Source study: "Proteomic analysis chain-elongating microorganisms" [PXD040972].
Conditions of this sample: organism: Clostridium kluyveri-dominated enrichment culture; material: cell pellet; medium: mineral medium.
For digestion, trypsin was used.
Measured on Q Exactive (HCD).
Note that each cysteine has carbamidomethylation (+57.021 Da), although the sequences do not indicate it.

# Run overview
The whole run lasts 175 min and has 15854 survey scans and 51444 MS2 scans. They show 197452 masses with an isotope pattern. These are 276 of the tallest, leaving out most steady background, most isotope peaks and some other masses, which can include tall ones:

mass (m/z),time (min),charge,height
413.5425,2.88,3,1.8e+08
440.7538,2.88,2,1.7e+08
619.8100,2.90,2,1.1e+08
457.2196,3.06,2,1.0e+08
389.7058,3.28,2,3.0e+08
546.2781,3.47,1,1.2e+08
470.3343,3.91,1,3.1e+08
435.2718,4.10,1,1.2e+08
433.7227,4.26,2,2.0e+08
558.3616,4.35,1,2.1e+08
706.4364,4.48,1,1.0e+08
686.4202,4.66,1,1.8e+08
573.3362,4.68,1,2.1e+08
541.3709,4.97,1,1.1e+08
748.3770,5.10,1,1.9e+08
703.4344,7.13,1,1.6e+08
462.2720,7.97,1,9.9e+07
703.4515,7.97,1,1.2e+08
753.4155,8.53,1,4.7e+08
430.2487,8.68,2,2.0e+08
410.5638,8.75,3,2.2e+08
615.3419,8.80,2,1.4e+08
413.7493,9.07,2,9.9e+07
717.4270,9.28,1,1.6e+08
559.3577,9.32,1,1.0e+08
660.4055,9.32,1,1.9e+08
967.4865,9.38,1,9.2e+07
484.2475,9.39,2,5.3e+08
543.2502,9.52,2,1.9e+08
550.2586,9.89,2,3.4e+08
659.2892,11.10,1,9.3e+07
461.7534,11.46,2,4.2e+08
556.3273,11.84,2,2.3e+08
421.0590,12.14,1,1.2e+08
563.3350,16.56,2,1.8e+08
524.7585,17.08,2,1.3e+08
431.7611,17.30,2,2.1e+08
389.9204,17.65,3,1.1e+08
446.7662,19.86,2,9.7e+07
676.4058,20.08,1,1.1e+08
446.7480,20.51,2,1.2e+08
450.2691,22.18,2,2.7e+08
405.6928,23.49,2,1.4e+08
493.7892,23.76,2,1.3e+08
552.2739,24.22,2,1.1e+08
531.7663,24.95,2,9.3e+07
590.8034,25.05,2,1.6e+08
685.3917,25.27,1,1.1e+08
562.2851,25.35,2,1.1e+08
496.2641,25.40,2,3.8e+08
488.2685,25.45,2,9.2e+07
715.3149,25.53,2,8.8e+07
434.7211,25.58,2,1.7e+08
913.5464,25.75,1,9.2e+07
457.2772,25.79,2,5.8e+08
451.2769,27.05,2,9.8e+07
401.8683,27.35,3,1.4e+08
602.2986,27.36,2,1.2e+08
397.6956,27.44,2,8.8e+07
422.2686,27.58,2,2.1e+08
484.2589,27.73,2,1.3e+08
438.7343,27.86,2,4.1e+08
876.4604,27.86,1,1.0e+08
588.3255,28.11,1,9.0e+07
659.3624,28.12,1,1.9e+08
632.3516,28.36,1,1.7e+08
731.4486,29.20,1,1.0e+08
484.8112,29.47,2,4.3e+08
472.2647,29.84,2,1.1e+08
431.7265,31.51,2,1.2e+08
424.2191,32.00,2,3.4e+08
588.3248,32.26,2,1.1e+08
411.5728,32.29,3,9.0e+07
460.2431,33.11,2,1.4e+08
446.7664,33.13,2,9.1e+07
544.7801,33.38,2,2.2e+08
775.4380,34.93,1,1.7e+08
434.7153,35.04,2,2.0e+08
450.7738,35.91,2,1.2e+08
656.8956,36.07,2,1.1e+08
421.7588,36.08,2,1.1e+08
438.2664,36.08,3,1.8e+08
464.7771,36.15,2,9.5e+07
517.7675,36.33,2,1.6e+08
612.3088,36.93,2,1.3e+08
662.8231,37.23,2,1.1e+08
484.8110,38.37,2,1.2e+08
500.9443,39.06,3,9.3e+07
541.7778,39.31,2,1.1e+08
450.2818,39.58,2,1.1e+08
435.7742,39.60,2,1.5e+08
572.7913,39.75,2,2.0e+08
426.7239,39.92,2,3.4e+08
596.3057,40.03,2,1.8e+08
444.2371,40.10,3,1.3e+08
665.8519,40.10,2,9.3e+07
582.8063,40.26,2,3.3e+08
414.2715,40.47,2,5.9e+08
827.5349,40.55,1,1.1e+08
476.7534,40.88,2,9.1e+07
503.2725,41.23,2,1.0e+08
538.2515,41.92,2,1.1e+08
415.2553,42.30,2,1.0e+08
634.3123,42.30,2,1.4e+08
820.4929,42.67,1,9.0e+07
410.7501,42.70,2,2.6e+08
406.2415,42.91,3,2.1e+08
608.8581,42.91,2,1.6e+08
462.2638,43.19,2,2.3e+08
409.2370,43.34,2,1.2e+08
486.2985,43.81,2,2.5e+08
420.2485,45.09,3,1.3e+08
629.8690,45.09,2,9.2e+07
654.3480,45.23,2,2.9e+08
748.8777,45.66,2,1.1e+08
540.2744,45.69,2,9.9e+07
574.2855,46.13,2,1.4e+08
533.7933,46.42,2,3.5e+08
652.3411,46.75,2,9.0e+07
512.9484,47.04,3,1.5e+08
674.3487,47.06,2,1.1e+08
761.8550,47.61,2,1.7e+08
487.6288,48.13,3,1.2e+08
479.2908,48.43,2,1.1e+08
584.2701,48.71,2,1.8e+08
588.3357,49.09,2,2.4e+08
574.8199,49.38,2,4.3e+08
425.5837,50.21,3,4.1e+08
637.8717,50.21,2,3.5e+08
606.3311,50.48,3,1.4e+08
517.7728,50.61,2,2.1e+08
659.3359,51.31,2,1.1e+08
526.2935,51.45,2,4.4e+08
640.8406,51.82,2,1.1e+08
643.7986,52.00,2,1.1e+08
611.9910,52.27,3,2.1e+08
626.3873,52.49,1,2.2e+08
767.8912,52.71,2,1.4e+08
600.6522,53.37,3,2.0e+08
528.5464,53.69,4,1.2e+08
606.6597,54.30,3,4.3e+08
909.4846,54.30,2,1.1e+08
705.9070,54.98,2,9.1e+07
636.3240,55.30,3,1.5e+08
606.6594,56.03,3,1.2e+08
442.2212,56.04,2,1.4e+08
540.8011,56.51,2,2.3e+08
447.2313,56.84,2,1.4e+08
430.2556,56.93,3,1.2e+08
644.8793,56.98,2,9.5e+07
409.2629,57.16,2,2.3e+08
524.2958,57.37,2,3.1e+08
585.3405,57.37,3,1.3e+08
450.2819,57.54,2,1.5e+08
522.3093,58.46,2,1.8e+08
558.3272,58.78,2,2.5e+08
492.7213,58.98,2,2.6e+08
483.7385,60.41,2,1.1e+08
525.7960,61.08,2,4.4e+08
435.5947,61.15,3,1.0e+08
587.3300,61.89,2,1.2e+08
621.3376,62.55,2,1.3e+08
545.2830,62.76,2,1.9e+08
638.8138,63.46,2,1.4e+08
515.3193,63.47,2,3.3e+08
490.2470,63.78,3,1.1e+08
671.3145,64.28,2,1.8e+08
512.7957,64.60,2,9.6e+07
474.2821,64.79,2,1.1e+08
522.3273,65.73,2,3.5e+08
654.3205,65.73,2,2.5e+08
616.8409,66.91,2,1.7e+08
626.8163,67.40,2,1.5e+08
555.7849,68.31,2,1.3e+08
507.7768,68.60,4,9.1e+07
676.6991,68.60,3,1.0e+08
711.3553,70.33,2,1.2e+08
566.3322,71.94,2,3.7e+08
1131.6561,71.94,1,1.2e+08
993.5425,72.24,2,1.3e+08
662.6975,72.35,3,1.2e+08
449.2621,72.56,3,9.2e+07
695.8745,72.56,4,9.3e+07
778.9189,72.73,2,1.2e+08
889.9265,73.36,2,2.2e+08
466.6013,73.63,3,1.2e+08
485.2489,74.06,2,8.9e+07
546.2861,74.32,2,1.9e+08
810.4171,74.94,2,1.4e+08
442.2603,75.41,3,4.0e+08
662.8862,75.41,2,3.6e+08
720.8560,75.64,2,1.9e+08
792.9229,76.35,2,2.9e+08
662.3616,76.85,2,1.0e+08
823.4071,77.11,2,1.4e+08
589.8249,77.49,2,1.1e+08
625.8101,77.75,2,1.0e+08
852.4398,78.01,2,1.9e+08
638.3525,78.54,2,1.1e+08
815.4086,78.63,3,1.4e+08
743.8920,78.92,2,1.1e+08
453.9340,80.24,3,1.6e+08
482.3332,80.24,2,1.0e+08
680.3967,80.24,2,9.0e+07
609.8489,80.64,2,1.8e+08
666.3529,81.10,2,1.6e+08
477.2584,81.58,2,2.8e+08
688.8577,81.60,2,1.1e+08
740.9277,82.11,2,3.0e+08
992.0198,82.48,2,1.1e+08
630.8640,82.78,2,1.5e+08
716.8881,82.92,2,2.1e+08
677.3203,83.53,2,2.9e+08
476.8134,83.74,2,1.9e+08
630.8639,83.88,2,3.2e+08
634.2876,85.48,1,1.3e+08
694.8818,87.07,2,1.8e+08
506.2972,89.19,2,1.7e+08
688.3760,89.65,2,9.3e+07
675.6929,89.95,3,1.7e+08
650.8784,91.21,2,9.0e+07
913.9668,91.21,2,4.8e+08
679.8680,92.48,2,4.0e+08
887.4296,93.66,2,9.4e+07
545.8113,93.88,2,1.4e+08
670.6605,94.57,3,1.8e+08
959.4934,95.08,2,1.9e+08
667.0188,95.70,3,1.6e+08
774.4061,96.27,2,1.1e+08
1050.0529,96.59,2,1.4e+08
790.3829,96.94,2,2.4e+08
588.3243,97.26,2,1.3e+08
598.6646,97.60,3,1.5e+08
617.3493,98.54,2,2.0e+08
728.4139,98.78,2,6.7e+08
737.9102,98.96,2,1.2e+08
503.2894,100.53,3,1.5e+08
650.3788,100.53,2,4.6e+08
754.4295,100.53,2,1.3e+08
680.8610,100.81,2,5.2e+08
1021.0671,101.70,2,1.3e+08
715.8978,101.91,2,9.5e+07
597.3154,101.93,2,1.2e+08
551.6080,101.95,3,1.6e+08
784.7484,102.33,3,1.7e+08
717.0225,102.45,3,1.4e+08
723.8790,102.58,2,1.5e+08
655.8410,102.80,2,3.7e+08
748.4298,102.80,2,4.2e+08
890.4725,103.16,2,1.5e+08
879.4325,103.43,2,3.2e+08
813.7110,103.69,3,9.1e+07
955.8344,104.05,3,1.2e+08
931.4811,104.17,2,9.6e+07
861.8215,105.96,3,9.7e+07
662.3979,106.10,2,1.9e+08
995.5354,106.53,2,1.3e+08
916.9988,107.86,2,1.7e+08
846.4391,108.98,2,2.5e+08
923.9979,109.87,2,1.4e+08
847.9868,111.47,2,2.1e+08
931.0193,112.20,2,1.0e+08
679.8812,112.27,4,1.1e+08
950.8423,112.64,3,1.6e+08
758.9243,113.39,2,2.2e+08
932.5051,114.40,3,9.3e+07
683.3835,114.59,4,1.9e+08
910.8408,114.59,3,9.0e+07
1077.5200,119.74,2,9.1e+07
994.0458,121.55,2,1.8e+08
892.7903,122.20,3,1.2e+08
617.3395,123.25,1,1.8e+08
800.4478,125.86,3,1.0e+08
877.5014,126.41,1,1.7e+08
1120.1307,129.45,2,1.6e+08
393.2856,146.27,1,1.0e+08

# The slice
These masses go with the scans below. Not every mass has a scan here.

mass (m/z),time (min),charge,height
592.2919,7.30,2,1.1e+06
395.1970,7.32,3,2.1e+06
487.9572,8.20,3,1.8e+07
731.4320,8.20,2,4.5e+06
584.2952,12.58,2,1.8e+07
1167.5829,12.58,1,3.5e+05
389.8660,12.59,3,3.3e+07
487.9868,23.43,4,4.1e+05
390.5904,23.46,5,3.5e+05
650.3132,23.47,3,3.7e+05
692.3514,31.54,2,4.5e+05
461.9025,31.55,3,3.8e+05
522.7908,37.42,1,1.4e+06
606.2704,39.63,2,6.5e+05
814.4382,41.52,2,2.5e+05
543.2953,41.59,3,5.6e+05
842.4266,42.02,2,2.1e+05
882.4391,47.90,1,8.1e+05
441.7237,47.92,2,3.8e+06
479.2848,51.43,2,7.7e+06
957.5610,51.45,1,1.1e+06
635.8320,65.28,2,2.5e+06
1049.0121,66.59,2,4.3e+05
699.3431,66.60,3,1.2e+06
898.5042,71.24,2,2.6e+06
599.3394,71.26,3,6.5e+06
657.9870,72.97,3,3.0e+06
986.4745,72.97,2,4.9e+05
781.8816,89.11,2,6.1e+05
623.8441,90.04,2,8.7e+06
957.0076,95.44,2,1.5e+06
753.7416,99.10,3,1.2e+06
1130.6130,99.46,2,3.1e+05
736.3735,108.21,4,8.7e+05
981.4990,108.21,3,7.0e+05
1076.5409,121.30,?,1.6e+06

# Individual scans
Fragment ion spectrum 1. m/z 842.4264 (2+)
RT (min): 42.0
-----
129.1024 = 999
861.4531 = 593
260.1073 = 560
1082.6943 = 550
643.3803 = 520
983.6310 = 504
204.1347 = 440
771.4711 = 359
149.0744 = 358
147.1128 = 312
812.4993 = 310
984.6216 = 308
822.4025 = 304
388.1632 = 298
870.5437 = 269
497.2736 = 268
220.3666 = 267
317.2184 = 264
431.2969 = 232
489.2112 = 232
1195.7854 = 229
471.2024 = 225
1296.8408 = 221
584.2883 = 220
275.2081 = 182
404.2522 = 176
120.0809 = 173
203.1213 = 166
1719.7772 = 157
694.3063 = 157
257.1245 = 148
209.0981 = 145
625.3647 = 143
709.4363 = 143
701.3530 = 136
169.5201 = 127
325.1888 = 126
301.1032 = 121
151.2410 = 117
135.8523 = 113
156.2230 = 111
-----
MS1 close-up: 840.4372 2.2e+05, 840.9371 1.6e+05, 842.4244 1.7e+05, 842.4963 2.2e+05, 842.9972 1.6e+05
Identified fragments: 120.0809 -> Imm-F, 129.1024 -> y1-H2O+, 147.1128 -> y1+, 204.1347 -> y2+, 317.2184 -> y3+, 694.3063 -> b6+, 822.4025 -> b7+, 861.4531 -> y9+
Candidates, best first:
1. KSDSEFKPASM[Oxidation]AALGK picked at isotope +1 [0.90]

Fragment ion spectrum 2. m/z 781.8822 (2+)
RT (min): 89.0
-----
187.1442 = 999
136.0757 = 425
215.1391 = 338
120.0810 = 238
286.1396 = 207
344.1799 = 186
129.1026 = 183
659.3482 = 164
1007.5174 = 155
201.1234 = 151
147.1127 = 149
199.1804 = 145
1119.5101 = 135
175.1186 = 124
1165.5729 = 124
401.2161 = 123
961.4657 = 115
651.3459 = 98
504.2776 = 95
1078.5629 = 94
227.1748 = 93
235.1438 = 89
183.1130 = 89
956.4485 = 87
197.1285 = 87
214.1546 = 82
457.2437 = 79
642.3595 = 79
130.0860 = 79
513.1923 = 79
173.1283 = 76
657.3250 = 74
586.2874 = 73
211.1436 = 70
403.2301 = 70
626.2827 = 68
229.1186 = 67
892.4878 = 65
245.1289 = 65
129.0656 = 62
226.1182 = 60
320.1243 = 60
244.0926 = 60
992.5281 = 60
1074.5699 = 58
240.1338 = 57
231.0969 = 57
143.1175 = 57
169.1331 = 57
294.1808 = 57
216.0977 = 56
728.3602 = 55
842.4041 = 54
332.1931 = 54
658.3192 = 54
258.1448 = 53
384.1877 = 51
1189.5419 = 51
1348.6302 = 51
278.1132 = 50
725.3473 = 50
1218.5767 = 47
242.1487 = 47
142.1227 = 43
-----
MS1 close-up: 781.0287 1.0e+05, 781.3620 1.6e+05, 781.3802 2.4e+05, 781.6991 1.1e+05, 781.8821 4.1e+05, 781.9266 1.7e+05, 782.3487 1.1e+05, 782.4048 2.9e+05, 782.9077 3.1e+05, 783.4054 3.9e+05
Identified fragments: 120.0810 -> Imm-F, 129.1026 -> y1-H2O+, 130.0860 -> y1-NH3+, 136.0757 -> Imm-Y, 147.1127 -> y1+, 187.1442 -> a2+, 197.1285 -> b2-H2O+, 201.1234 -> int. EV-CO, 215.1391 -> b2+, 229.1186 -> int. EV, 278.1132 -> int. YN, 294.1808 -> y2+, 344.1799 -> b3+, 457.2437 -> y3+, 586.2874 -> y4+, 657.3250 -> y5+, 728.3602 -> y6+, 842.4041 -> y7+, 956.4485 -> y8+, 1119.5101 -> y9+, 1218.5767 -> y10+
Candidates, best first:
1. TIEVYNNAAEYFK picked at isotope +1 [0.99]

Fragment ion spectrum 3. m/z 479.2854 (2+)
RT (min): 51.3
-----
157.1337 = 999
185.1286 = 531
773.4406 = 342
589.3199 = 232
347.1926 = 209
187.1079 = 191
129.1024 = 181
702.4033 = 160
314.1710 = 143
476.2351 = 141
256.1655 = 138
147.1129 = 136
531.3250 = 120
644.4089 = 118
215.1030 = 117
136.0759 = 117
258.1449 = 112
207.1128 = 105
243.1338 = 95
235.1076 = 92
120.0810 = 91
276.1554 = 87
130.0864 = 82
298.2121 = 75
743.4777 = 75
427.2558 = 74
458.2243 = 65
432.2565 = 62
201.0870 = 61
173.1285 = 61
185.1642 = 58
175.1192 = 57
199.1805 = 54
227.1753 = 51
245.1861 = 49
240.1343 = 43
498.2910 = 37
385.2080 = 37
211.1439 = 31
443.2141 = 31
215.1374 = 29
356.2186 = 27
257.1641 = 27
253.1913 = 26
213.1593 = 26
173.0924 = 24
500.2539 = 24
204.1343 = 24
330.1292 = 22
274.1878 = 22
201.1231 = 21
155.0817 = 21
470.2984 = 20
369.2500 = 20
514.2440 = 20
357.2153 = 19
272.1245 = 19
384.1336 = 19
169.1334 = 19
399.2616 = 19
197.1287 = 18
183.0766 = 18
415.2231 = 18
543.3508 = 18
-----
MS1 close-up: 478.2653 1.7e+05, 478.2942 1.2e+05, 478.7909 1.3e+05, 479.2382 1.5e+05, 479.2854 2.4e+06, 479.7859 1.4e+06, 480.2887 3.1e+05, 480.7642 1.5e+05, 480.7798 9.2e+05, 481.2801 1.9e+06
Identified fragments: 129.1024 -> y1-H2O+, 130.0864 -> y1-NH3+, 147.1129 -> y1+, 157.1337 -> a2+, 173.0924 -> int. EA-CO, 183.0766 -> int. EA-H2O, 185.1286 -> b2+, 199.1805 -> int. LL-CO, 201.0870 -> int. EA, 215.1374 -> int. LE-CO, 227.1753 -> int. LL, 243.1338 -> int. LE, 256.1655 -> b3+, 258.1449 -> y2-H2O+, 276.1554 -> y2+, 298.2121 -> int. LAL, 314.1710 -> int. LEA, 330.1292 -> int. EAE, 347.1926 -> y3+, 356.2186 -> int. LLE, 369.2500 -> b4+, 427.2558 -> int. ALLE, 443.2141 -> int. LEAE, 458.2243 -> y4-H2O+, 476.2351 -> y4+, 589.3199 -> y5+, 702.4033 -> y6+, 773.4406 -> y7+
Candidates, best first:
1. ALALLEAEK [0.99]

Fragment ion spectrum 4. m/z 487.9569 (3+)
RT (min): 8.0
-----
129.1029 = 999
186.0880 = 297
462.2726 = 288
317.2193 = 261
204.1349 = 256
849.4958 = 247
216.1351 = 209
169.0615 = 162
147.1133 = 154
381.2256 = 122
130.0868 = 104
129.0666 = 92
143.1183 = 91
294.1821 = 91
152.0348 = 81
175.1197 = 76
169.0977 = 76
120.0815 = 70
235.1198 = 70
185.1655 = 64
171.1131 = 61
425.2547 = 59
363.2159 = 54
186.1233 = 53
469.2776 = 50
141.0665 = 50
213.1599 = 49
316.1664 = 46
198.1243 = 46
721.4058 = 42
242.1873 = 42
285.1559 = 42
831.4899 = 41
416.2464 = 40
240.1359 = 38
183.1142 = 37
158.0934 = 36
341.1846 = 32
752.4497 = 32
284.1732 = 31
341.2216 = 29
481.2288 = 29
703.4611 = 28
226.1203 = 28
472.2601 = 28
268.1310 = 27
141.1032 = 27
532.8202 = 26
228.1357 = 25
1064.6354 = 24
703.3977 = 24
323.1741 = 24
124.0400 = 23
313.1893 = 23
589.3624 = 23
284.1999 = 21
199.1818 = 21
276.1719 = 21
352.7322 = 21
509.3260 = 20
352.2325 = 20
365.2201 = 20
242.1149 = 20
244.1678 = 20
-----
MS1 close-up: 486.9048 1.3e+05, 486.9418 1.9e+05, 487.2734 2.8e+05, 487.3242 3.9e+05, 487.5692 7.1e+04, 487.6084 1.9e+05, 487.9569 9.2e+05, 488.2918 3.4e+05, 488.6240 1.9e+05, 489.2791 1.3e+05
Identified fragments: 129.1029 -> y1-H2O+, 130.0868 -> y1-NH3+, 147.1133 -> y1+, 158.0934 -> a2+, 169.0615 -> b2-NH3+, 186.0880 -> b2+, 242.1149 -> int. PGS, 268.1310 -> b3-NH3+, 284.1732 -> y2+, 285.1559 -> b3+, 313.1893 -> int. SKP, 341.1846 -> int. PGSV, 341.2216 -> int. QVL, 363.2159 -> y3-H2O+, 381.2256 -> y3+, 416.2464 -> y8-H2O++, 425.2547 -> y8++, 469.2776 -> int. PGSVK, 509.3260 -> y4+, 532.8202 -> y10++, 589.3624 -> y11++, 752.4497 -> y7+, 831.4899 -> y8-H2O+, 849.4958 -> y8+, 1064.6354 -> y10+
Candidates, best first:
1. GQVLSKPGSVKPHK [0.99]

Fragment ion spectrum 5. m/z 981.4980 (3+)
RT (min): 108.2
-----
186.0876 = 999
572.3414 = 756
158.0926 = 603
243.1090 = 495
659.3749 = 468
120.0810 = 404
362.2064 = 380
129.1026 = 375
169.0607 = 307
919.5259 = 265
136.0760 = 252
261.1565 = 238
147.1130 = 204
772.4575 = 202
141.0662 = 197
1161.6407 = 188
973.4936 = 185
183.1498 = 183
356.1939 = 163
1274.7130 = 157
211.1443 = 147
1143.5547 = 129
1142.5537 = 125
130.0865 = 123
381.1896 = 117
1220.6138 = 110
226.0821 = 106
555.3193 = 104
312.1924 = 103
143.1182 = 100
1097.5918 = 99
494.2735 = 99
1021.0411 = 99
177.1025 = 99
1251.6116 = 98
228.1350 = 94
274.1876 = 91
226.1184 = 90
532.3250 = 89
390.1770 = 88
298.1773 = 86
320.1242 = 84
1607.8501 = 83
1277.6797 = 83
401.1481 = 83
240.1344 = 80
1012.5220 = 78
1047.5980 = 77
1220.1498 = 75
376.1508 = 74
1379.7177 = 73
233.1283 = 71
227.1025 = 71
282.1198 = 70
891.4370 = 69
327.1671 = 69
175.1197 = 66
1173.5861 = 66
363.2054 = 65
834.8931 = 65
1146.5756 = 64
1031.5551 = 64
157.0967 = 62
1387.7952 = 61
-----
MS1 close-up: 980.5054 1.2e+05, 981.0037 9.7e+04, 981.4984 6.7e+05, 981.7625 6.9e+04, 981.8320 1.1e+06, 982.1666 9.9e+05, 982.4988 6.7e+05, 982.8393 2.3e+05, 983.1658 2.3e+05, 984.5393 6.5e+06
Identified fragments: 120.0810 -> Imm-F, 129.1026 -> y1-H2O+, 130.0865 -> y1-NH3+, 136.0760 -> Imm-Y, 147.1130 -> y1+, 157.0967 -> int. GV, 158.0926 -> a2+, 169.0607 -> b2-NH3+, 183.1498 -> int. PI-CO, 186.0876 -> b2+, 211.1443 -> int. PI, 226.0821 -> b3-NH3+, 228.1350 -> int. LN, 243.1090 -> b3+, 261.1565 -> y2+, 298.1773 -> int. LSP, 312.1924 -> int. PIT, 320.1242 -> int. GFD, 356.1939 -> int. LNQ, 362.2064 -> y3+, 390.1770 -> b4+, 555.3193 -> y5-NH3+, 572.3414 -> y5+, 659.3749 -> y6+, 772.4575 -> y7+, 834.8931 -> b16++, 891.4370 -> b17++, 919.5259 -> y8+, 1142.5537 -> b21++, 1274.7130 -> y11+, 1387.7952 -> y12+
Candidates, best first:
1. NAGFDGVEIHSAHGYLLNQFLSPITNK [0.99]

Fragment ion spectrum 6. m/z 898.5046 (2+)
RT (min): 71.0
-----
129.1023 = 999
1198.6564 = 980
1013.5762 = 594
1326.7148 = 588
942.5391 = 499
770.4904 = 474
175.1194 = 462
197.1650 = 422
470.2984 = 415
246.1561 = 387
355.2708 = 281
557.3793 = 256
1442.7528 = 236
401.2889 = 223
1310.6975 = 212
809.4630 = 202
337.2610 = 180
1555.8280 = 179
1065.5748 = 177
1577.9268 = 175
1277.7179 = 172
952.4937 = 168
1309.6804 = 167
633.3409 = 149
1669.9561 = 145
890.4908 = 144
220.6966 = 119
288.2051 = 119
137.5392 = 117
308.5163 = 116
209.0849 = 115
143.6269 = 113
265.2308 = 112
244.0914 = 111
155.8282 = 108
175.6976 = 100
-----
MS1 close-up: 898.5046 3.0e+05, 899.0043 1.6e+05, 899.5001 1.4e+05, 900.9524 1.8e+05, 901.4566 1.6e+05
Identified fragments: 175.1194 -> y1+, 244.0914 -> int. DQ, 288.2051 -> y2+, 337.2610 -> b3-H2O+, 355.2708 -> b3+, 401.2889 -> y3+, 470.2984 -> b4+, 557.3793 -> y5+, 770.4904 -> y7+, 942.5391 -> y9+, 1013.5762 -> y10+, 1198.6564 -> y12+, 1309.6804 -> y13-NH3+, 1326.7148 -> y13+
Candidates, best first:
1. KILDQGQAGDNVGVLLR [0.99]

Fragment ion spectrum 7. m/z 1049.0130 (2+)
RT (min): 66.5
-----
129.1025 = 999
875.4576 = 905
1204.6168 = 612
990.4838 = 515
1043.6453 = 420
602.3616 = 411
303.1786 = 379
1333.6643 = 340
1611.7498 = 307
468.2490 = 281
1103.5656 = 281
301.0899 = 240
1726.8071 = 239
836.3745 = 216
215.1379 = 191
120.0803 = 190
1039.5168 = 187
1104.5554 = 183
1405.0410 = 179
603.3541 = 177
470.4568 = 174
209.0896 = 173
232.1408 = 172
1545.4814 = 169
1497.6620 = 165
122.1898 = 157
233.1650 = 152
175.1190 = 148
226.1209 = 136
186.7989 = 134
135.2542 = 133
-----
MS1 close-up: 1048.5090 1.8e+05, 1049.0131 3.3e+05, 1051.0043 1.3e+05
Identified fragments: 175.1190 -> y1+, 215.1379 -> a2+, 232.1408 -> y2+, 303.1786 -> y3+, 468.2490 -> b4-H2O+, 602.3616 -> y6+, 875.4576 -> y9+, 990.4838 -> y10+, 1103.5656 -> y11+, 1204.6168 -> y12+, 1333.6643 -> y13+
Candidates, best first:
1. EIKDNYETLDGTDVTVAGR picked at isotope +1 [0.95]

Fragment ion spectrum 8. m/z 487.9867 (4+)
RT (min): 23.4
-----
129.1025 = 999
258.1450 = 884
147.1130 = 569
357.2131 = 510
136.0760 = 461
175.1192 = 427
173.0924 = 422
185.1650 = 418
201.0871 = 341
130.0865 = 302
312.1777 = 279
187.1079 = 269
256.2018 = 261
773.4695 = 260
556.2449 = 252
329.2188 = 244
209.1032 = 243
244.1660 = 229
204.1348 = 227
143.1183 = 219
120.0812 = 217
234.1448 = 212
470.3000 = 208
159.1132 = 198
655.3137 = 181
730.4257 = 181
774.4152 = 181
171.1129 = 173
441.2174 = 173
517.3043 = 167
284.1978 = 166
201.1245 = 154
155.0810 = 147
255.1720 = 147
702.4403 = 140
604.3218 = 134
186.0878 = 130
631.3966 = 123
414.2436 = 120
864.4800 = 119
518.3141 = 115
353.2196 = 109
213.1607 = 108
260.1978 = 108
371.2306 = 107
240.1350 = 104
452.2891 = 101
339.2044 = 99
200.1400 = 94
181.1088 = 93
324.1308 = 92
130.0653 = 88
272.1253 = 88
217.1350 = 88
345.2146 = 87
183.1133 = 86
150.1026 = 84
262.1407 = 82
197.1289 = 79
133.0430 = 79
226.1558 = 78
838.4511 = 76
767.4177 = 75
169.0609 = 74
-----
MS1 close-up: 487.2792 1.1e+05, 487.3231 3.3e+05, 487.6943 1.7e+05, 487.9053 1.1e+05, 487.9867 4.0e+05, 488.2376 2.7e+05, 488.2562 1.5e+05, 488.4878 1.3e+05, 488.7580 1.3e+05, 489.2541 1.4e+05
Identified fragments: 136.0760 -> Imm-Y, 175.1192 -> y1+, 185.1650 -> a2+, 186.0878 -> y4+++, 213.1607 -> b2+, 258.1450 -> b7+++, 312.1777 -> y2+, 324.1308 -> int. GEH, 441.2174 -> y3+, 556.2449 -> y4+, 655.3137 -> y5+
Candidates, best first:
1. VLGEHVHQSGSYVDEHR [0.90]

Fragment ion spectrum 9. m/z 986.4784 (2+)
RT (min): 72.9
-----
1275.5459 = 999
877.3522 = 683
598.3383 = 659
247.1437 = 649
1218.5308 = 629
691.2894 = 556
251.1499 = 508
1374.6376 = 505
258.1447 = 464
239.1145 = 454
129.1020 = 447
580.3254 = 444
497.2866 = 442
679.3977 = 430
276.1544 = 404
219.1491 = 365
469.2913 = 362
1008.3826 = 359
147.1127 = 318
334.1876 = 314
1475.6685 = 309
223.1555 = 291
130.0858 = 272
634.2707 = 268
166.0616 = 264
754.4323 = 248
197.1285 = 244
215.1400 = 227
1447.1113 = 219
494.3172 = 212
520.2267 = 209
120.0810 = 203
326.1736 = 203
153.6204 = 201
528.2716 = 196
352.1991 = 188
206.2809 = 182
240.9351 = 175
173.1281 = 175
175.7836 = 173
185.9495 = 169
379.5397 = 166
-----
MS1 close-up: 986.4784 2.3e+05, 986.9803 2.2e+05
Identified fragments: 120.0810 -> Imm-F, 129.1020 -> y1-H2O+, 130.0858 -> y1-NH3+, 147.1127 -> y1+, 219.1491 -> a2+, 223.1555 -> int. IH-CO, 239.1145 -> int. HT, 247.1437 -> b2+, 251.1499 -> int. IH, 258.1447 -> y2-H2O+, 276.1544 -> y2+, 334.1876 -> int. IHT-H2O, 352.1991 -> int. IHT, 469.2913 -> a4+, 497.2866 -> b4+, 520.2267 -> y4+, 580.3254 -> b5-H2O+, 598.3383 -> b5+, 634.2707 -> y5+, 679.3977 -> b6-H2O+, 691.2894 -> y6+, 754.4323 -> b7+, 877.3522 -> y8+, 1008.3826 -> y9+, 1218.5308 -> y11+, 1275.5459 -> y12+, 1374.6376 -> y13+, 1475.6685 -> y14+
Candidates, best first:
1. FVIHTVGPIMGEGNEDEK [0.99]

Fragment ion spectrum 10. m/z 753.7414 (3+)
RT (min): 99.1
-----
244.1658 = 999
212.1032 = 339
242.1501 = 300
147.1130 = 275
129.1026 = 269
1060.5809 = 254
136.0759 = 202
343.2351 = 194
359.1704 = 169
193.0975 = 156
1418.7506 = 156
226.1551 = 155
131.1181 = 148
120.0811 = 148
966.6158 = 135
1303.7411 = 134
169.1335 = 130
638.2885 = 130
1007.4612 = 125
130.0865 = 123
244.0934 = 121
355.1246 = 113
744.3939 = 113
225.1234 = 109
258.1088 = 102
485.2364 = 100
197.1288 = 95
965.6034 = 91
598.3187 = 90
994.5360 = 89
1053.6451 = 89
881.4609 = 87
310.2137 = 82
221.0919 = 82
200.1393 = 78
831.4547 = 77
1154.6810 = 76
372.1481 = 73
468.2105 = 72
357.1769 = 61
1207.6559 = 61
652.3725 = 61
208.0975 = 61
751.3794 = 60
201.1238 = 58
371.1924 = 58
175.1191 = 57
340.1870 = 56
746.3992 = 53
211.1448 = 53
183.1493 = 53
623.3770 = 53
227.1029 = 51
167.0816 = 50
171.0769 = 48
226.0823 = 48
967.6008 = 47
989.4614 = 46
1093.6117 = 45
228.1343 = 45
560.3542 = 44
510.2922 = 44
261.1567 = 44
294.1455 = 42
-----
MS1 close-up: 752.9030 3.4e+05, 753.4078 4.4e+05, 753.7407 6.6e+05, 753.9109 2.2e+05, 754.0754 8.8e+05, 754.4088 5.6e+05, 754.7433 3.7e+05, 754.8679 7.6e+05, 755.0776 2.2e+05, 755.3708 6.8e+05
Identified fragments: 120.0811 -> Imm-F, 129.1026 -> y1-H2O+, 130.0865 -> y1-NH3+, 147.1130 -> y1+, 225.1234 -> b2-NH3+, 226.1551 -> y2-H2O+, 242.1501 -> b2+, 244.1658 -> y2+, 310.2137 -> int. PIV, 357.1769 -> int. ENL, 359.1704 -> int. PNF, 371.1924 -> b3+, 468.2105 -> b4-NH3+, 485.2364 -> b4+, 560.3542 -> int. PIVLH, 598.3187 -> b5+, 652.3725 -> y13++, 744.3939 -> y8+, 831.4547 -> y16++, 994.5360 -> y10+, 1093.6117 -> y11+, 1303.7411 -> y13+
Candidates, best first:
1. IQENLPNFPIVLHGASAVDPK [0.98]

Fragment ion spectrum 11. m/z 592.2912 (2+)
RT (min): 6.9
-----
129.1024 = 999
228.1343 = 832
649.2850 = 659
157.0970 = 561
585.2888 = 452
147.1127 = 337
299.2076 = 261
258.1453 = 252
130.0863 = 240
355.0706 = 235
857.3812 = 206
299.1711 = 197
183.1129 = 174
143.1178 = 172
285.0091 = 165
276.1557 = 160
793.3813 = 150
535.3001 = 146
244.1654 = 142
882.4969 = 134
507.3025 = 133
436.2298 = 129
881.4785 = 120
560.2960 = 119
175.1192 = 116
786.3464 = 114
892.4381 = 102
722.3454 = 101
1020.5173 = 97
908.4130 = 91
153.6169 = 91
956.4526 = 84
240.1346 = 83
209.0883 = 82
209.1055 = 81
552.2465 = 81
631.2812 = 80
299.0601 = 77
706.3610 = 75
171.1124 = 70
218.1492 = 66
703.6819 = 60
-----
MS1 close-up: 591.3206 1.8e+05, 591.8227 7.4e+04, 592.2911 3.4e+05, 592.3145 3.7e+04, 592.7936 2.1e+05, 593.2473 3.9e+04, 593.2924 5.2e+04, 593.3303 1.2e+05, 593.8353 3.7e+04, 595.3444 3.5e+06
Identified fragments: 129.1024 -> a2+, 130.0863 -> y1-NH3+, 143.1178 -> int. AV-CO, 147.1127 -> y1+, 157.0970 -> b2+, 171.1124 -> int. AV, 228.1343 -> b3+, 258.1453 -> y2-H2O+, 276.1557 -> y2+, 299.1711 -> int. GAVA, 507.3025 -> a6+, 535.3001 -> b6+, 560.2960 -> parent-CH4SO++, 585.2888 -> y5-CH4SO+, 631.2812 -> y5-H2O+, 649.2850 -> y5+, 722.3454 -> y6-CH4SO+, 786.3464 -> y6+, 793.3813 -> y7-CH4SO+, 857.3812 -> y7+, 956.4526 -> y8+, 1020.5173 -> y10-CH4SO+
Candidates, best first:
1. VGAVAHPM[Oxidation]EEK [0.99]

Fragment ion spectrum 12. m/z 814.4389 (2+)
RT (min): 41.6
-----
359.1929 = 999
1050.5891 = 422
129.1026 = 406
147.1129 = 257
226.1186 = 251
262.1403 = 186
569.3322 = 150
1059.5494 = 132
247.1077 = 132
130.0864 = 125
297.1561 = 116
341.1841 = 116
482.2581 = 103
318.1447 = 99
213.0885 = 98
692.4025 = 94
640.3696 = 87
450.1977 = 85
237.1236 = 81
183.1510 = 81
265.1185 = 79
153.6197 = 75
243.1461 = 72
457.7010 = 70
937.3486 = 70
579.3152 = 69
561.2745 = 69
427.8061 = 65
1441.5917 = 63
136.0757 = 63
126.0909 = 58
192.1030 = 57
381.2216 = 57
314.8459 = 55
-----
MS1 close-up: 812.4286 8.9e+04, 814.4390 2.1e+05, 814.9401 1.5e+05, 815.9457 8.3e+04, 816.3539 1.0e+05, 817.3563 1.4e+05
Identified fragments: 129.1026 -> y1-H2O+, 130.0864 -> y1-NH3+, 136.0757 -> Imm-Y, 147.1129 -> y1+, 213.0885 -> int. PD, 237.1236 -> a2+, 243.1461 -> int. NK, 247.1077 -> b2-H2O+, 262.1403 -> y2+, 265.1185 -> b2+, 318.1447 -> b3-H2O+, 341.1841 -> y3-H2O+, 359.1929 -> y3+, 450.1977 -> b4+, 482.2581 -> int. PIEAA, 569.3322 -> y5+, 579.3152 -> int. PIEAAP, 640.3696 -> y6+, 1050.5891 -> y10+, 1059.5494 -> b10+
Candidates, best first:
1. YTANKPIEAAPIPDK [0.99]

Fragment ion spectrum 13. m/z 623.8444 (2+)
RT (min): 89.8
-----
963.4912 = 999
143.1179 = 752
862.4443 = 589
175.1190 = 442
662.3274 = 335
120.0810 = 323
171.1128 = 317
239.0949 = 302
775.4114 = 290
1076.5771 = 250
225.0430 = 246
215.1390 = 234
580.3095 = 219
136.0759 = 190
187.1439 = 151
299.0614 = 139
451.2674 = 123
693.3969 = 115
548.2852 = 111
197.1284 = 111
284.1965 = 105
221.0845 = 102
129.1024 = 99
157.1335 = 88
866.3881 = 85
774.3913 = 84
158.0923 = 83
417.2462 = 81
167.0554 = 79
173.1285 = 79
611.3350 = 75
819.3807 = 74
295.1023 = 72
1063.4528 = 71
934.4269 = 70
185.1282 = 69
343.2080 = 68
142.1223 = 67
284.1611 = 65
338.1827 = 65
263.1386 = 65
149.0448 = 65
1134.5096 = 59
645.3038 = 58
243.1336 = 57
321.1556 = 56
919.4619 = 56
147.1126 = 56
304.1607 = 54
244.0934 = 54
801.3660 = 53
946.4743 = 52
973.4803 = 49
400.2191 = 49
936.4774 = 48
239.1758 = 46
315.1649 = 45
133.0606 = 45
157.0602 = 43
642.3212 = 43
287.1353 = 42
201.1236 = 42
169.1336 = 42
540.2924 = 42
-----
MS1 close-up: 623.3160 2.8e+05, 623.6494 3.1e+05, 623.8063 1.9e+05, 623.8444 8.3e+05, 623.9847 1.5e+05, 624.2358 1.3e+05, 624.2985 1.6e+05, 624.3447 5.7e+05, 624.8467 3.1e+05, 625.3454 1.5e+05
Identified fragments: 143.1179 -> a2+, 158.0923 -> y1-NH3+, 171.1128 -> b2+, 173.1285 -> int. SI-CO, 175.1190 -> y1+, 187.1439 -> int. IT-CO, 197.1284 -> int. IT-H2O, 201.1236 -> int. SI, 215.1390 -> int. IT, 243.1336 -> int. LE, 284.1965 -> b3+, 287.1353 -> y2-NH3+, 304.1607 -> y2+, 315.1649 -> int. SIN, 400.2191 -> y3-NH3+, 417.2462 -> y3+, 548.2852 -> y4+, 645.3038 -> y5-NH3+, 662.3274 -> y5+, 775.4114 -> y6+, 862.4443 -> y7+, 963.4912 -> y8+, 1076.5771 -> y9+
Candidates, best first:
1. GIITSINMLER [0.99]

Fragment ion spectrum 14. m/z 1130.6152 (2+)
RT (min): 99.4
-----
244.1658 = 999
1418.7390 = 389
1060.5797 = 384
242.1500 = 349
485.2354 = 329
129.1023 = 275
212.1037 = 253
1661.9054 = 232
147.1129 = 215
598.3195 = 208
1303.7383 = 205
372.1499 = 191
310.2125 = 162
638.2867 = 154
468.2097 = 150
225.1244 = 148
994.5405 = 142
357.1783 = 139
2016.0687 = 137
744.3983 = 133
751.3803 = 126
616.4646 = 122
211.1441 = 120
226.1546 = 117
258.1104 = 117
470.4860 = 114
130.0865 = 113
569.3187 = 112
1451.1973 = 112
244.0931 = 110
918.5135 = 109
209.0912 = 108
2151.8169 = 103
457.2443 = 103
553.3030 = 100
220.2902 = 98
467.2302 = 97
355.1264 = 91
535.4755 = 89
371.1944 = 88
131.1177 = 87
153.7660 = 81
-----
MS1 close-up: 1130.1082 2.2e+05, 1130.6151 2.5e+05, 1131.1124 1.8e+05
Identified fragments: 129.1023 -> y1-H2O+, 130.0865 -> y1-NH3+, 147.1129 -> y1+, 211.1441 -> int. LP, 212.1037 -> int. PN, 225.1244 -> b2-NH3+, 226.1546 -> y2-H2O+, 242.1500 -> b2+, 244.0931 -> int. EN, 244.1658 -> y2+, 258.1104 -> int. QE, 310.2125 -> int. PIV, 357.1783 -> int. ENL, 371.1944 -> b3+, 372.1499 -> int. QEN, 457.2443 -> a4+, 467.2302 -> b4-H2O+, 468.2097 -> b4-NH3+, 485.2354 -> b4+, 598.3195 -> b5+, 994.5405 -> y10+, 1303.7383 -> y13+, 1661.9054 -> y16+, 2016.0687 -> b19+
Candidates, best first:
1. IQENLPNFPIVLHGASAVDPK picked at isotope +1 [0.90]

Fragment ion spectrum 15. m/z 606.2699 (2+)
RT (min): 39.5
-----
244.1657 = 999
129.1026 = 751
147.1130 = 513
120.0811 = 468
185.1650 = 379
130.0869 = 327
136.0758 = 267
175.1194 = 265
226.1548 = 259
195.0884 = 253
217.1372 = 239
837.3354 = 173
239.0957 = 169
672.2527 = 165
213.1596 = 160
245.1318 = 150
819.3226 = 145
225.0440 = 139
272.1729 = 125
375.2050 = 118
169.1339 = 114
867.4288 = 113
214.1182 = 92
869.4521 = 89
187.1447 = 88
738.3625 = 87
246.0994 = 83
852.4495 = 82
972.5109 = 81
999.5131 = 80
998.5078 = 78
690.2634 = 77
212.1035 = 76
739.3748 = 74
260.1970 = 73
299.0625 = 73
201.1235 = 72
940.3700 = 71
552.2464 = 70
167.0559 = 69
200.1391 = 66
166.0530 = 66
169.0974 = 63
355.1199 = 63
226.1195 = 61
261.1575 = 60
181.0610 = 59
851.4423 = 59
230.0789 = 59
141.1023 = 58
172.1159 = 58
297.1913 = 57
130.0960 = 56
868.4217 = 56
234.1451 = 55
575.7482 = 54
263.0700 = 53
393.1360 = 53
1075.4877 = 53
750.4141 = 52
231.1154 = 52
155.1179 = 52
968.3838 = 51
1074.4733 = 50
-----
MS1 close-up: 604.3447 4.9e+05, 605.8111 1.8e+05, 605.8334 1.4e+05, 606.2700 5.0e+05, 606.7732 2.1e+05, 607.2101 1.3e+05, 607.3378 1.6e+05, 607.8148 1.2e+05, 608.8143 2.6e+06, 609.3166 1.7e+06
Identified fragments: 120.0811 -> Imm-F, 129.1026 -> y1-H2O+, 130.0869 -> y1-NH3+, 136.0758 -> Imm-Y, 147.1130 -> y1+, 195.0884 -> b2+, 226.1548 -> y2-H2O+, 244.1657 -> y2+, 355.1199 -> b3+, 375.2050 -> y3+, 672.2527 -> b6-H2O+, 690.2634 -> b6+, 819.3226 -> b7-H2O+, 837.3354 -> b7+, 968.3838 -> b8+, 1074.4733 -> y9+
Candidates, best first:
1. HGCYATFMPK [0.99]

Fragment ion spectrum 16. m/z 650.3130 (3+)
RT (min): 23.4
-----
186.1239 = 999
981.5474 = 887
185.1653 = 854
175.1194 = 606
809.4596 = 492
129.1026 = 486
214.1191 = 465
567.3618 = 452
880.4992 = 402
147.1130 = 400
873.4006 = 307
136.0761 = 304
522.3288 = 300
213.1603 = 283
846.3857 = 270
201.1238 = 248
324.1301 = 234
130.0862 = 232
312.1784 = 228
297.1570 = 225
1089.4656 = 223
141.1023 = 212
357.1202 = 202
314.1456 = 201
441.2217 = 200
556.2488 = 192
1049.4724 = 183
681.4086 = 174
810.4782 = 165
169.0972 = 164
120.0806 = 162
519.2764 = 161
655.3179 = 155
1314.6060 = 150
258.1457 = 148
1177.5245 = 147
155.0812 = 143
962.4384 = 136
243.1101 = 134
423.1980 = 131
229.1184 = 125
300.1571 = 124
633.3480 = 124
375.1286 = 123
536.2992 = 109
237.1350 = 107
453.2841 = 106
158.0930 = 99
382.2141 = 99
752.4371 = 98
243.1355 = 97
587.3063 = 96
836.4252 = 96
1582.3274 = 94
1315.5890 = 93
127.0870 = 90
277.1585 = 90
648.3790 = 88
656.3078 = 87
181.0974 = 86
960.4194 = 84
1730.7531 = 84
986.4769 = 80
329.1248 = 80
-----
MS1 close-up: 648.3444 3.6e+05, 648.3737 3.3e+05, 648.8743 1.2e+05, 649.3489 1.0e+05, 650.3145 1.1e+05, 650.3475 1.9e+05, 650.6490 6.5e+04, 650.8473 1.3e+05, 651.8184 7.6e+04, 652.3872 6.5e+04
Same neutral mass as scan 8, at another charge and at about the same time. The peaks in common include that scan's b2+, y1+, y2+, y3+, y4+ and y5+.
Identified fragments: 136.0761 -> Imm-Y, 158.0930 -> y1-NH3+, 175.1194 -> y1+, 185.1653 -> a2+, 213.1603 -> b2+, 300.1571 -> int. LGE, 312.1784 -> y2+, 324.1301 -> int. GEH, 423.1980 -> int. GEHV, 441.2217 -> y3+, 556.2488 -> y4+, 655.3179 -> y5+, 962.4384 -> y8+, 1049.4724 -> y9+, 1177.5245 -> y10+
Candidates, best first:
1. VLGEHVHQSGSYVDEHR [0.99]

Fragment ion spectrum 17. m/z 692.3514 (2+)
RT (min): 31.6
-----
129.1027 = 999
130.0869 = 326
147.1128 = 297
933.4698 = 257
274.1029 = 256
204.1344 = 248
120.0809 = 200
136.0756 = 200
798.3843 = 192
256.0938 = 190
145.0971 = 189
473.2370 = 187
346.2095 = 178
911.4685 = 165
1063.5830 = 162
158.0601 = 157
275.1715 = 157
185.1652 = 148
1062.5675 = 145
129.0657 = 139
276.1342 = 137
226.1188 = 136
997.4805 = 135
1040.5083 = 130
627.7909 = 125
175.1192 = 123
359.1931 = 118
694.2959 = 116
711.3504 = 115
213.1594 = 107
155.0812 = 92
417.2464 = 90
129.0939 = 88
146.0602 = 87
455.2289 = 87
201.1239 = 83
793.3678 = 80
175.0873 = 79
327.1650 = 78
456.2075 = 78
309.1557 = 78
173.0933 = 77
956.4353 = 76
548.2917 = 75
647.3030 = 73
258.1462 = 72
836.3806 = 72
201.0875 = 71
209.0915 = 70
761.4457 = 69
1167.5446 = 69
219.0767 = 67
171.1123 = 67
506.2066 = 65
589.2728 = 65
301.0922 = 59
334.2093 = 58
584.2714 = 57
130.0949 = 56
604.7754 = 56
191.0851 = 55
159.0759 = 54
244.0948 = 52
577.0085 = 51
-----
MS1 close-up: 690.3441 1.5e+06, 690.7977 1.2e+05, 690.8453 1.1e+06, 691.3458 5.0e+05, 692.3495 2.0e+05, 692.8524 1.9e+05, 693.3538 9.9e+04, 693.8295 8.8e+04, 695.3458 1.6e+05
Identified fragments: 129.1027 -> y1-H2O+, 130.0869 -> y1-NH3+, 136.0756 -> Imm-Y, 147.1128 -> y1+, 204.1344 -> y2+, 258.1462 -> y3-NH3+, 275.1715 -> y3+, 327.1650 -> b3-NH3+, 346.2095 -> y4+, 417.2464 -> y5+, 455.2289 -> b4-H2O+, 456.2075 -> b4-NH3+, 473.2370 -> b4+, 548.2917 -> y6+, 711.3504 -> y7+, 798.3843 -> y8+, 911.4685 -> y9+, 1040.5083 -> y10+
Candidates, best first:
1. TNKEISYMAAAGK [0.99]

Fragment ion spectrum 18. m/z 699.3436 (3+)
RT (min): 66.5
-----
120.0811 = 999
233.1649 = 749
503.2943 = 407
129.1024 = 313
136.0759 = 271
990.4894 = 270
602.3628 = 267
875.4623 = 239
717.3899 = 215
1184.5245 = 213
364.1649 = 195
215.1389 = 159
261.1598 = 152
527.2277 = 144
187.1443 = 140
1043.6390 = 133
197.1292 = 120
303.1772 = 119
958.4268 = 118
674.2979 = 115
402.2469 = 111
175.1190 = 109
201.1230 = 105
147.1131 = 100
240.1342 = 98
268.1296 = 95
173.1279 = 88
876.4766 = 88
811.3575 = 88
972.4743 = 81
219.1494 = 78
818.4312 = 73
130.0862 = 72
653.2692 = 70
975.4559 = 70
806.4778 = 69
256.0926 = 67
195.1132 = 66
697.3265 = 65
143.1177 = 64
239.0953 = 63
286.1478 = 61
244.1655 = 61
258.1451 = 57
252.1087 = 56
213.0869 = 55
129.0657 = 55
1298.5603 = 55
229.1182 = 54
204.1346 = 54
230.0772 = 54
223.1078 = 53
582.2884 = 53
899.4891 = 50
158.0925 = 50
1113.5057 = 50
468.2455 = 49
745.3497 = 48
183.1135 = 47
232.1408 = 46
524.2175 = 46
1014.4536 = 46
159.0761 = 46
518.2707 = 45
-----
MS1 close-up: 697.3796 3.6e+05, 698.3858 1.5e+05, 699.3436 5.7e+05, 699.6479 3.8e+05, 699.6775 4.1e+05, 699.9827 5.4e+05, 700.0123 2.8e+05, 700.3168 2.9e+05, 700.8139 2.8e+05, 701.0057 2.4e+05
Identified fragments: 136.0759 -> Imm-Y, 158.0925 -> y1-NH3+, 175.1190 -> y1+, 215.1389 -> a2+, 232.1408 -> y2+, 286.1478 -> y3-NH3+, 303.1772 -> y3+, 402.2469 -> y4+, 468.2455 -> b4-H2O+, 503.2943 -> y5+, 582.2884 -> b5-H2O+, 602.3628 -> y6+, 717.3899 -> y7+, 745.3497 -> b6-H2O+, 818.4312 -> y8+, 875.4623 -> y9+, 972.4743 -> y10-H2O+, 990.4894 -> y10+
Candidates, best first:
1. EIKDNYETLDGTDVTVAGR [0.98]

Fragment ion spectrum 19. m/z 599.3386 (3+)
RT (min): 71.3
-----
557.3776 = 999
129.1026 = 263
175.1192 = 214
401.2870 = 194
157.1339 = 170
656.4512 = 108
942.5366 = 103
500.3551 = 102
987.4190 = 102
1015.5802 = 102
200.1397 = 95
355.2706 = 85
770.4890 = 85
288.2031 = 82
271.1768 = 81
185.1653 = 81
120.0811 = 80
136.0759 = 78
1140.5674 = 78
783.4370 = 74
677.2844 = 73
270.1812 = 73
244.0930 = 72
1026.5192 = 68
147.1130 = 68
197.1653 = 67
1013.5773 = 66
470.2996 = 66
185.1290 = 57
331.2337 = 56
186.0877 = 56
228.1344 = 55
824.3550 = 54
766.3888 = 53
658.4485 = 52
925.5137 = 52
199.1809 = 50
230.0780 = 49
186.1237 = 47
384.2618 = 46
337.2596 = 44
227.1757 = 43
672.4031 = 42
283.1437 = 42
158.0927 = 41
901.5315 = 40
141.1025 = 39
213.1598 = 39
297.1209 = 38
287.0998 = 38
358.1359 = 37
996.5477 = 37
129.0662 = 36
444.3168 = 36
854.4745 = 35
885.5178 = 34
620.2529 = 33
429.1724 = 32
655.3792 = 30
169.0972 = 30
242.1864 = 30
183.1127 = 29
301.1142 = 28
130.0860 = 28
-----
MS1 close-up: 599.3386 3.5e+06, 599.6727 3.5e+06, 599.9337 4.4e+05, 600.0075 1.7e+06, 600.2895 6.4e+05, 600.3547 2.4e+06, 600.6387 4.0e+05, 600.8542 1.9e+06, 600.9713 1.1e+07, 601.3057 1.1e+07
Same neutral mass as scan 6, in a different charge state and at about the same time. The peaks in common include that scan's b4+, y1+, y2+, y3+, y5+, y7+, y9+ and y10+.
Identified fragments: 129.0662 -> int. AG, 158.0927 -> y1-NH3+, 175.1192 -> y1+, 185.1653 -> int. VL-CO, 186.0877 -> int. QG, 199.1809 -> int. IL-CO, 213.1598 -> int. VL, 227.1757 -> int. IL, 230.0780 -> int. DN, 242.1864 -> b2+, 244.0930 -> int. DQ, 270.1812 -> int. GVL, 271.1768 -> y2-NH3+, 287.0998 -> int. GDN, 288.2031 -> y2+, 301.1142 -> int. DQG, 337.2596 -> b3-H2O+, 355.2706 -> b3+, 358.1359 -> int. AGDN, 384.2618 -> y3-NH3+, 401.2870 -> y3+, 429.1724 -> int. DQGQ, 470.2996 -> b4+, 500.3551 -> y4+, 557.3776 -> y5+, 655.3792 -> b6+, 656.4512 -> y6+, 770.4890 -> y7+, 783.4370 -> b7+, 854.4745 -> b8+, 885.5178 -> y8+, 925.5137 -> y9-NH3+, 942.5366 -> y9+, 996.5477 -> y10-NH3+, 1013.5773 -> y10+, 1026.5192 -> b10+, 1140.5674 -> b11+
Candidates, best first:
1. KILDQGQAGDNVGVLLR [0.99]

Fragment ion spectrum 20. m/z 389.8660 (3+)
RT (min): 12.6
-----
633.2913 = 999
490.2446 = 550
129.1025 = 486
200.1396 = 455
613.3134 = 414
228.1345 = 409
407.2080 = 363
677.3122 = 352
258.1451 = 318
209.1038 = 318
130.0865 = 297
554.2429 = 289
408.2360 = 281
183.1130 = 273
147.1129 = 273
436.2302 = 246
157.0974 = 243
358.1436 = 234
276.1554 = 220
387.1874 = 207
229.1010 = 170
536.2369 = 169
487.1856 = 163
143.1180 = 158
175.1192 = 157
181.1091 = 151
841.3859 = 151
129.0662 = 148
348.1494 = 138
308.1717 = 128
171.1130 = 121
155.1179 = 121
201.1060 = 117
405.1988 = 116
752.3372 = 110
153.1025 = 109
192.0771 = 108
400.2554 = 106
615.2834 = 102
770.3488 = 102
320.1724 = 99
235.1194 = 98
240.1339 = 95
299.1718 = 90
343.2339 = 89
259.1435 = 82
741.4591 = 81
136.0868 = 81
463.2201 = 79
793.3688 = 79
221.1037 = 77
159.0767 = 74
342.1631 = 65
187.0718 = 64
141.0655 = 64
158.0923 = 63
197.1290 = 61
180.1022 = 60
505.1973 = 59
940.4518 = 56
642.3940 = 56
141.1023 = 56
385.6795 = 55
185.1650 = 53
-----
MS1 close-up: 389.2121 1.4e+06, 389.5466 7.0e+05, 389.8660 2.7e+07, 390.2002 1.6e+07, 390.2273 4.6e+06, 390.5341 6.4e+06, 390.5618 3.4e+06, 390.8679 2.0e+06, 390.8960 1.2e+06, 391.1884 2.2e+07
Against scan 11, this peptide measures about 15.99 Da lighter. Shared peaks include that scan's b2+, b3+, y1+ and y2+. Moved by the same mass: scan 11's y5+ to 633.2913, y6+ to 770.3488, y7+ to 841.3859, y8+ to 940.4518.
Identified fragments: 129.0662 -> int. GA, 129.1025 -> a2+, 130.0865 -> y1-NH3+, 143.1180 -> int. AV-CO, 147.1129 -> y1+, 157.0974 -> b2+, 171.1130 -> int. AV, 181.1091 -> int. AH-CO, 200.1396 -> a3+, 201.1060 -> int. PM-CO, 209.1038 -> int. AH, 228.1345 -> b3+, 229.1010 -> int. PM, 235.1194 -> int. HP, 258.1451 -> y2-H2O+, 259.1435 -> b6-H2O++, 276.1554 -> y2+, 299.1718 -> int. GAVA, 308.1717 -> int. VAH, 358.1436 -> int. PME, 385.6795 -> y6++, 387.1874 -> y3-H2O+, 405.1988 -> y3+, 487.1856 -> int. PMEE, 536.2369 -> y4+, 615.2834 -> y5-H2O+, 633.2913 -> y5+, 752.3372 -> y6-H2O+, 770.3488 -> y6+, 841.3859 -> y7+, 940.4518 -> y8+
Candidates, best first:
1. VGAVAHPMEEK [0.99]

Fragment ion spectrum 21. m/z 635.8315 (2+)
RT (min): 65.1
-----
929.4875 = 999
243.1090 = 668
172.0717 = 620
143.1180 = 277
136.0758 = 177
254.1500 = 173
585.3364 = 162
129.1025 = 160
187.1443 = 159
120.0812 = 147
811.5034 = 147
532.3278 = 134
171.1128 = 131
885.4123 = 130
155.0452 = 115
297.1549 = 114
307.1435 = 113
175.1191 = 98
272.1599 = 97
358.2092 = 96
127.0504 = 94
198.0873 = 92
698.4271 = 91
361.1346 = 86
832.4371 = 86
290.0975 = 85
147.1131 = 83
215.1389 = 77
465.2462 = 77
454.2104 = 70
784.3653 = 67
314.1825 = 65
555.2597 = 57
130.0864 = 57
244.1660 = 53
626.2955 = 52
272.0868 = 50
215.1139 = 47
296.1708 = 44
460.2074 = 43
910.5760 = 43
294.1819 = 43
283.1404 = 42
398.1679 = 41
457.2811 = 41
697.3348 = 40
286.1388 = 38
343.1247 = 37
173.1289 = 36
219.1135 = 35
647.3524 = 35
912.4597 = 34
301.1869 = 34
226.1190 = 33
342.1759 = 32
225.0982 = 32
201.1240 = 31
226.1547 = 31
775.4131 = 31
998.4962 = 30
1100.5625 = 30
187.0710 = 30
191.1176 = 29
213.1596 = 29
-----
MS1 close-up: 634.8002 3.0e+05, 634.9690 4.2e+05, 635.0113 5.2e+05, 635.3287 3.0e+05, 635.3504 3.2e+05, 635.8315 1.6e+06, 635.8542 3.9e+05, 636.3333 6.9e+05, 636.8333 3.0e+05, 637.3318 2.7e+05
Identified fragments: 120.0812 -> Imm-F, 129.1025 -> y1-H2O+, 130.0864 -> y1-NH3+, 143.1180 -> a2+, 147.1131 -> y1+, 171.1128 -> b2+, 244.1660 -> a3+, 254.1500 -> b3-H2O+, 272.1599 -> b3+, 307.1435 -> y2+, 454.2104 -> y3+, 555.2597 -> y4+, 626.2955 -> y5+, 697.3348 -> y6+, 784.3653 -> y7+, 885.4123 -> y8+, 998.4962 -> y9+
Candidates, best first:
1. GITITSAATFCK picked at isotope +1 [0.99]

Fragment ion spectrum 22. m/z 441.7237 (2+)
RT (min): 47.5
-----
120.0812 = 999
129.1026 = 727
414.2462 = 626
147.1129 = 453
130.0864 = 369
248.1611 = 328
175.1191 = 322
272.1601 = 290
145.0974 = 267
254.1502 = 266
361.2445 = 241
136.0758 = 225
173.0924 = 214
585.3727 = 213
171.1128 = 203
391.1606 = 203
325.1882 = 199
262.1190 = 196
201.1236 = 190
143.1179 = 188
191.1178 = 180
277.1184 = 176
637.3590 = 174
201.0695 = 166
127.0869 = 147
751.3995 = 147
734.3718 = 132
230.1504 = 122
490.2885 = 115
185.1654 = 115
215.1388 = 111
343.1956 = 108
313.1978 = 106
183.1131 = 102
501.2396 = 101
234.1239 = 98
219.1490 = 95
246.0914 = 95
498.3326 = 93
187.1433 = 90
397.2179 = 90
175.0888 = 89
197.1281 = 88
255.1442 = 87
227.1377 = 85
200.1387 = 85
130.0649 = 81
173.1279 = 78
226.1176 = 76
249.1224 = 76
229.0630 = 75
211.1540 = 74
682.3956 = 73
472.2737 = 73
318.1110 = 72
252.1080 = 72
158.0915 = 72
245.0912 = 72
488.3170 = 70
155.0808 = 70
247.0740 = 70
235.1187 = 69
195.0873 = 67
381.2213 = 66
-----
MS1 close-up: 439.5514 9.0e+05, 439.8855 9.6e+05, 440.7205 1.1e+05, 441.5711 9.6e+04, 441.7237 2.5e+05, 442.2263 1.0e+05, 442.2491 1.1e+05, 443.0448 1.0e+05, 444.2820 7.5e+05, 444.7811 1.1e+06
Identified fragments: 120.0812 -> Imm-F, 129.1026 -> y1-H2O+, 130.0864 -> y1-NH3+, 147.1129 -> y1+, 229.0630 -> b2-NH3+, 230.1504 -> y2-H2O+, 246.0914 -> b2+, 248.1611 -> y2+, 361.2445 -> y3+, 391.1606 -> int. NFE, 472.2737 -> y4-H2O+, 490.2885 -> y4+, 637.3590 -> y5+, 734.3718 -> y6-NH3+, 751.3995 -> y6+
Candidates, best first:
1. MNFELTK [0.99]

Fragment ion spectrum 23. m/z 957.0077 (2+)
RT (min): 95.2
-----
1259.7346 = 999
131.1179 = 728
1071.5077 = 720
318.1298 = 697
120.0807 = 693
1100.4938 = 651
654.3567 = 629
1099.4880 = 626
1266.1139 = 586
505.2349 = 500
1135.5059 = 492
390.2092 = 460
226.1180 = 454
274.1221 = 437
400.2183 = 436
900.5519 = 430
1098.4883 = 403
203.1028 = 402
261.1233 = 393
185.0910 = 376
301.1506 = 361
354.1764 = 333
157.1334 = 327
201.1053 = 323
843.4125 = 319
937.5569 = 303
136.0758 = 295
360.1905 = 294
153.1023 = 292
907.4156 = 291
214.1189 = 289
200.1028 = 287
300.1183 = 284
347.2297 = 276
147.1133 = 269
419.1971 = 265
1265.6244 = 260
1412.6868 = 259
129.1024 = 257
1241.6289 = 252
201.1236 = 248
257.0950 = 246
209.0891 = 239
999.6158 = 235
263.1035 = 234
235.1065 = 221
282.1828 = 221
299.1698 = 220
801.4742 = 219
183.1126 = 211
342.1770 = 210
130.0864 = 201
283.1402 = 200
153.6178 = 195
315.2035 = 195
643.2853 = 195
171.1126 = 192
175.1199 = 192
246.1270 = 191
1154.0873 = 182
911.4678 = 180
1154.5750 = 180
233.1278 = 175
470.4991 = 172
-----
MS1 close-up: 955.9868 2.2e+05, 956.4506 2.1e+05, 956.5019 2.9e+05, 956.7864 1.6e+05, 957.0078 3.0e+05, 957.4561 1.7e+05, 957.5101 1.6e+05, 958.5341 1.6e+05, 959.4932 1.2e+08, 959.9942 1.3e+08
Identified fragments: 120.0807 -> Imm-F, 129.1024 -> y1-H2O+, 130.0864 -> y1-NH3+, 136.0758 -> Imm-Y, 147.1133 -> y1+, 185.0910 -> b2-H2O+, 203.1028 -> b2+, 214.1189 -> int. VGG, 300.1183 -> b3-H2O+, 318.1298 -> b3+, 342.1770 -> int. VGGQ, 347.2297 -> y3+, 360.1905 -> int. PYV, 801.4742 -> y8+, 900.5519 -> y9+, 999.6158 -> y10+, 1259.7346 -> y12+
Candidates, best first:
1. TTDFSTPYVVGGQVITVK picked at isotope +1 [0.90]

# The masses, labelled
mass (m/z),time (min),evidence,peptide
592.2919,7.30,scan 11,VGAVAHPM[Oxidation]EEK
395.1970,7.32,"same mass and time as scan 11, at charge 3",VGAVAHPM[Oxidation]EEK
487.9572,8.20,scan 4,GQVLSKPGSVKPHK
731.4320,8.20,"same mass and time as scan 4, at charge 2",GQVLSKPGSVKPHK
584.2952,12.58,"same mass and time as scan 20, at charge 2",VGAVAHPMEEK
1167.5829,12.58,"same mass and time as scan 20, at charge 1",VGAVAHPMEEK
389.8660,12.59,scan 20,VGAVAHPMEEK
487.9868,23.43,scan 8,VLGEHVHQSGSYVDEHR
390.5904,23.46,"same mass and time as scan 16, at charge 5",VLGEHVHQSGSYVDEHR
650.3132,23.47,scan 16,VLGEHVHQSGSYVDEHR
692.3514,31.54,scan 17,TNKEISYMAAAGK
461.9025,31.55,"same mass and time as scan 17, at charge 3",TNKEISYMAAAGK
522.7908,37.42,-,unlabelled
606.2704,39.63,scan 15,HGCYATFMPK
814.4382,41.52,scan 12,YTANKPIEAAPIPDK
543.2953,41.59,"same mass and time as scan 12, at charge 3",YTANKPIEAAPIPDK
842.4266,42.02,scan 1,KSDSEFKPASM[Oxidation]AALGK picked at isotope +1
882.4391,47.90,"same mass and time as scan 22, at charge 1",MNFELTK
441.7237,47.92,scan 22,MNFELTK
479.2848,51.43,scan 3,ALALLEAEK
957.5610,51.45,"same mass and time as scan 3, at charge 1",ALALLEAEK
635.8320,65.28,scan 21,GITITSAATFCK picked at isotope +1
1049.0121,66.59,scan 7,EIKDNYETLDGTDVTVAGR picked at isotope +1
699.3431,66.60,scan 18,EIKDNYETLDGTDVTVAGR
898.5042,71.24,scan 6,KILDQGQAGDNVGVLLR
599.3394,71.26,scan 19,KILDQGQAGDNVGVLLR
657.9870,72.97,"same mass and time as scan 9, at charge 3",FVIHTVGPIMGEGNEDEK
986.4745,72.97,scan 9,FVIHTVGPIMGEGNEDEK
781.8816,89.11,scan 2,TIEVYNNAAEYFK picked at isotope +1
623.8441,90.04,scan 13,GIITSINMLER
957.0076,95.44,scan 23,TTDFSTPYVVGGQVITVK picked at isotope +1
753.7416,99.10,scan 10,IQENLPNFPIVLHGASAVDPK
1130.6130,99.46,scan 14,IQENLPNFPIVLHGASAVDPK picked at isotope +1
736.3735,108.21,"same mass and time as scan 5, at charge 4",NAGFDGVEIHSAHGYLLNQFLSPITNK
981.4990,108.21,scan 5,NAGFDGVEIHSAHGYLLNQFLSPITNK
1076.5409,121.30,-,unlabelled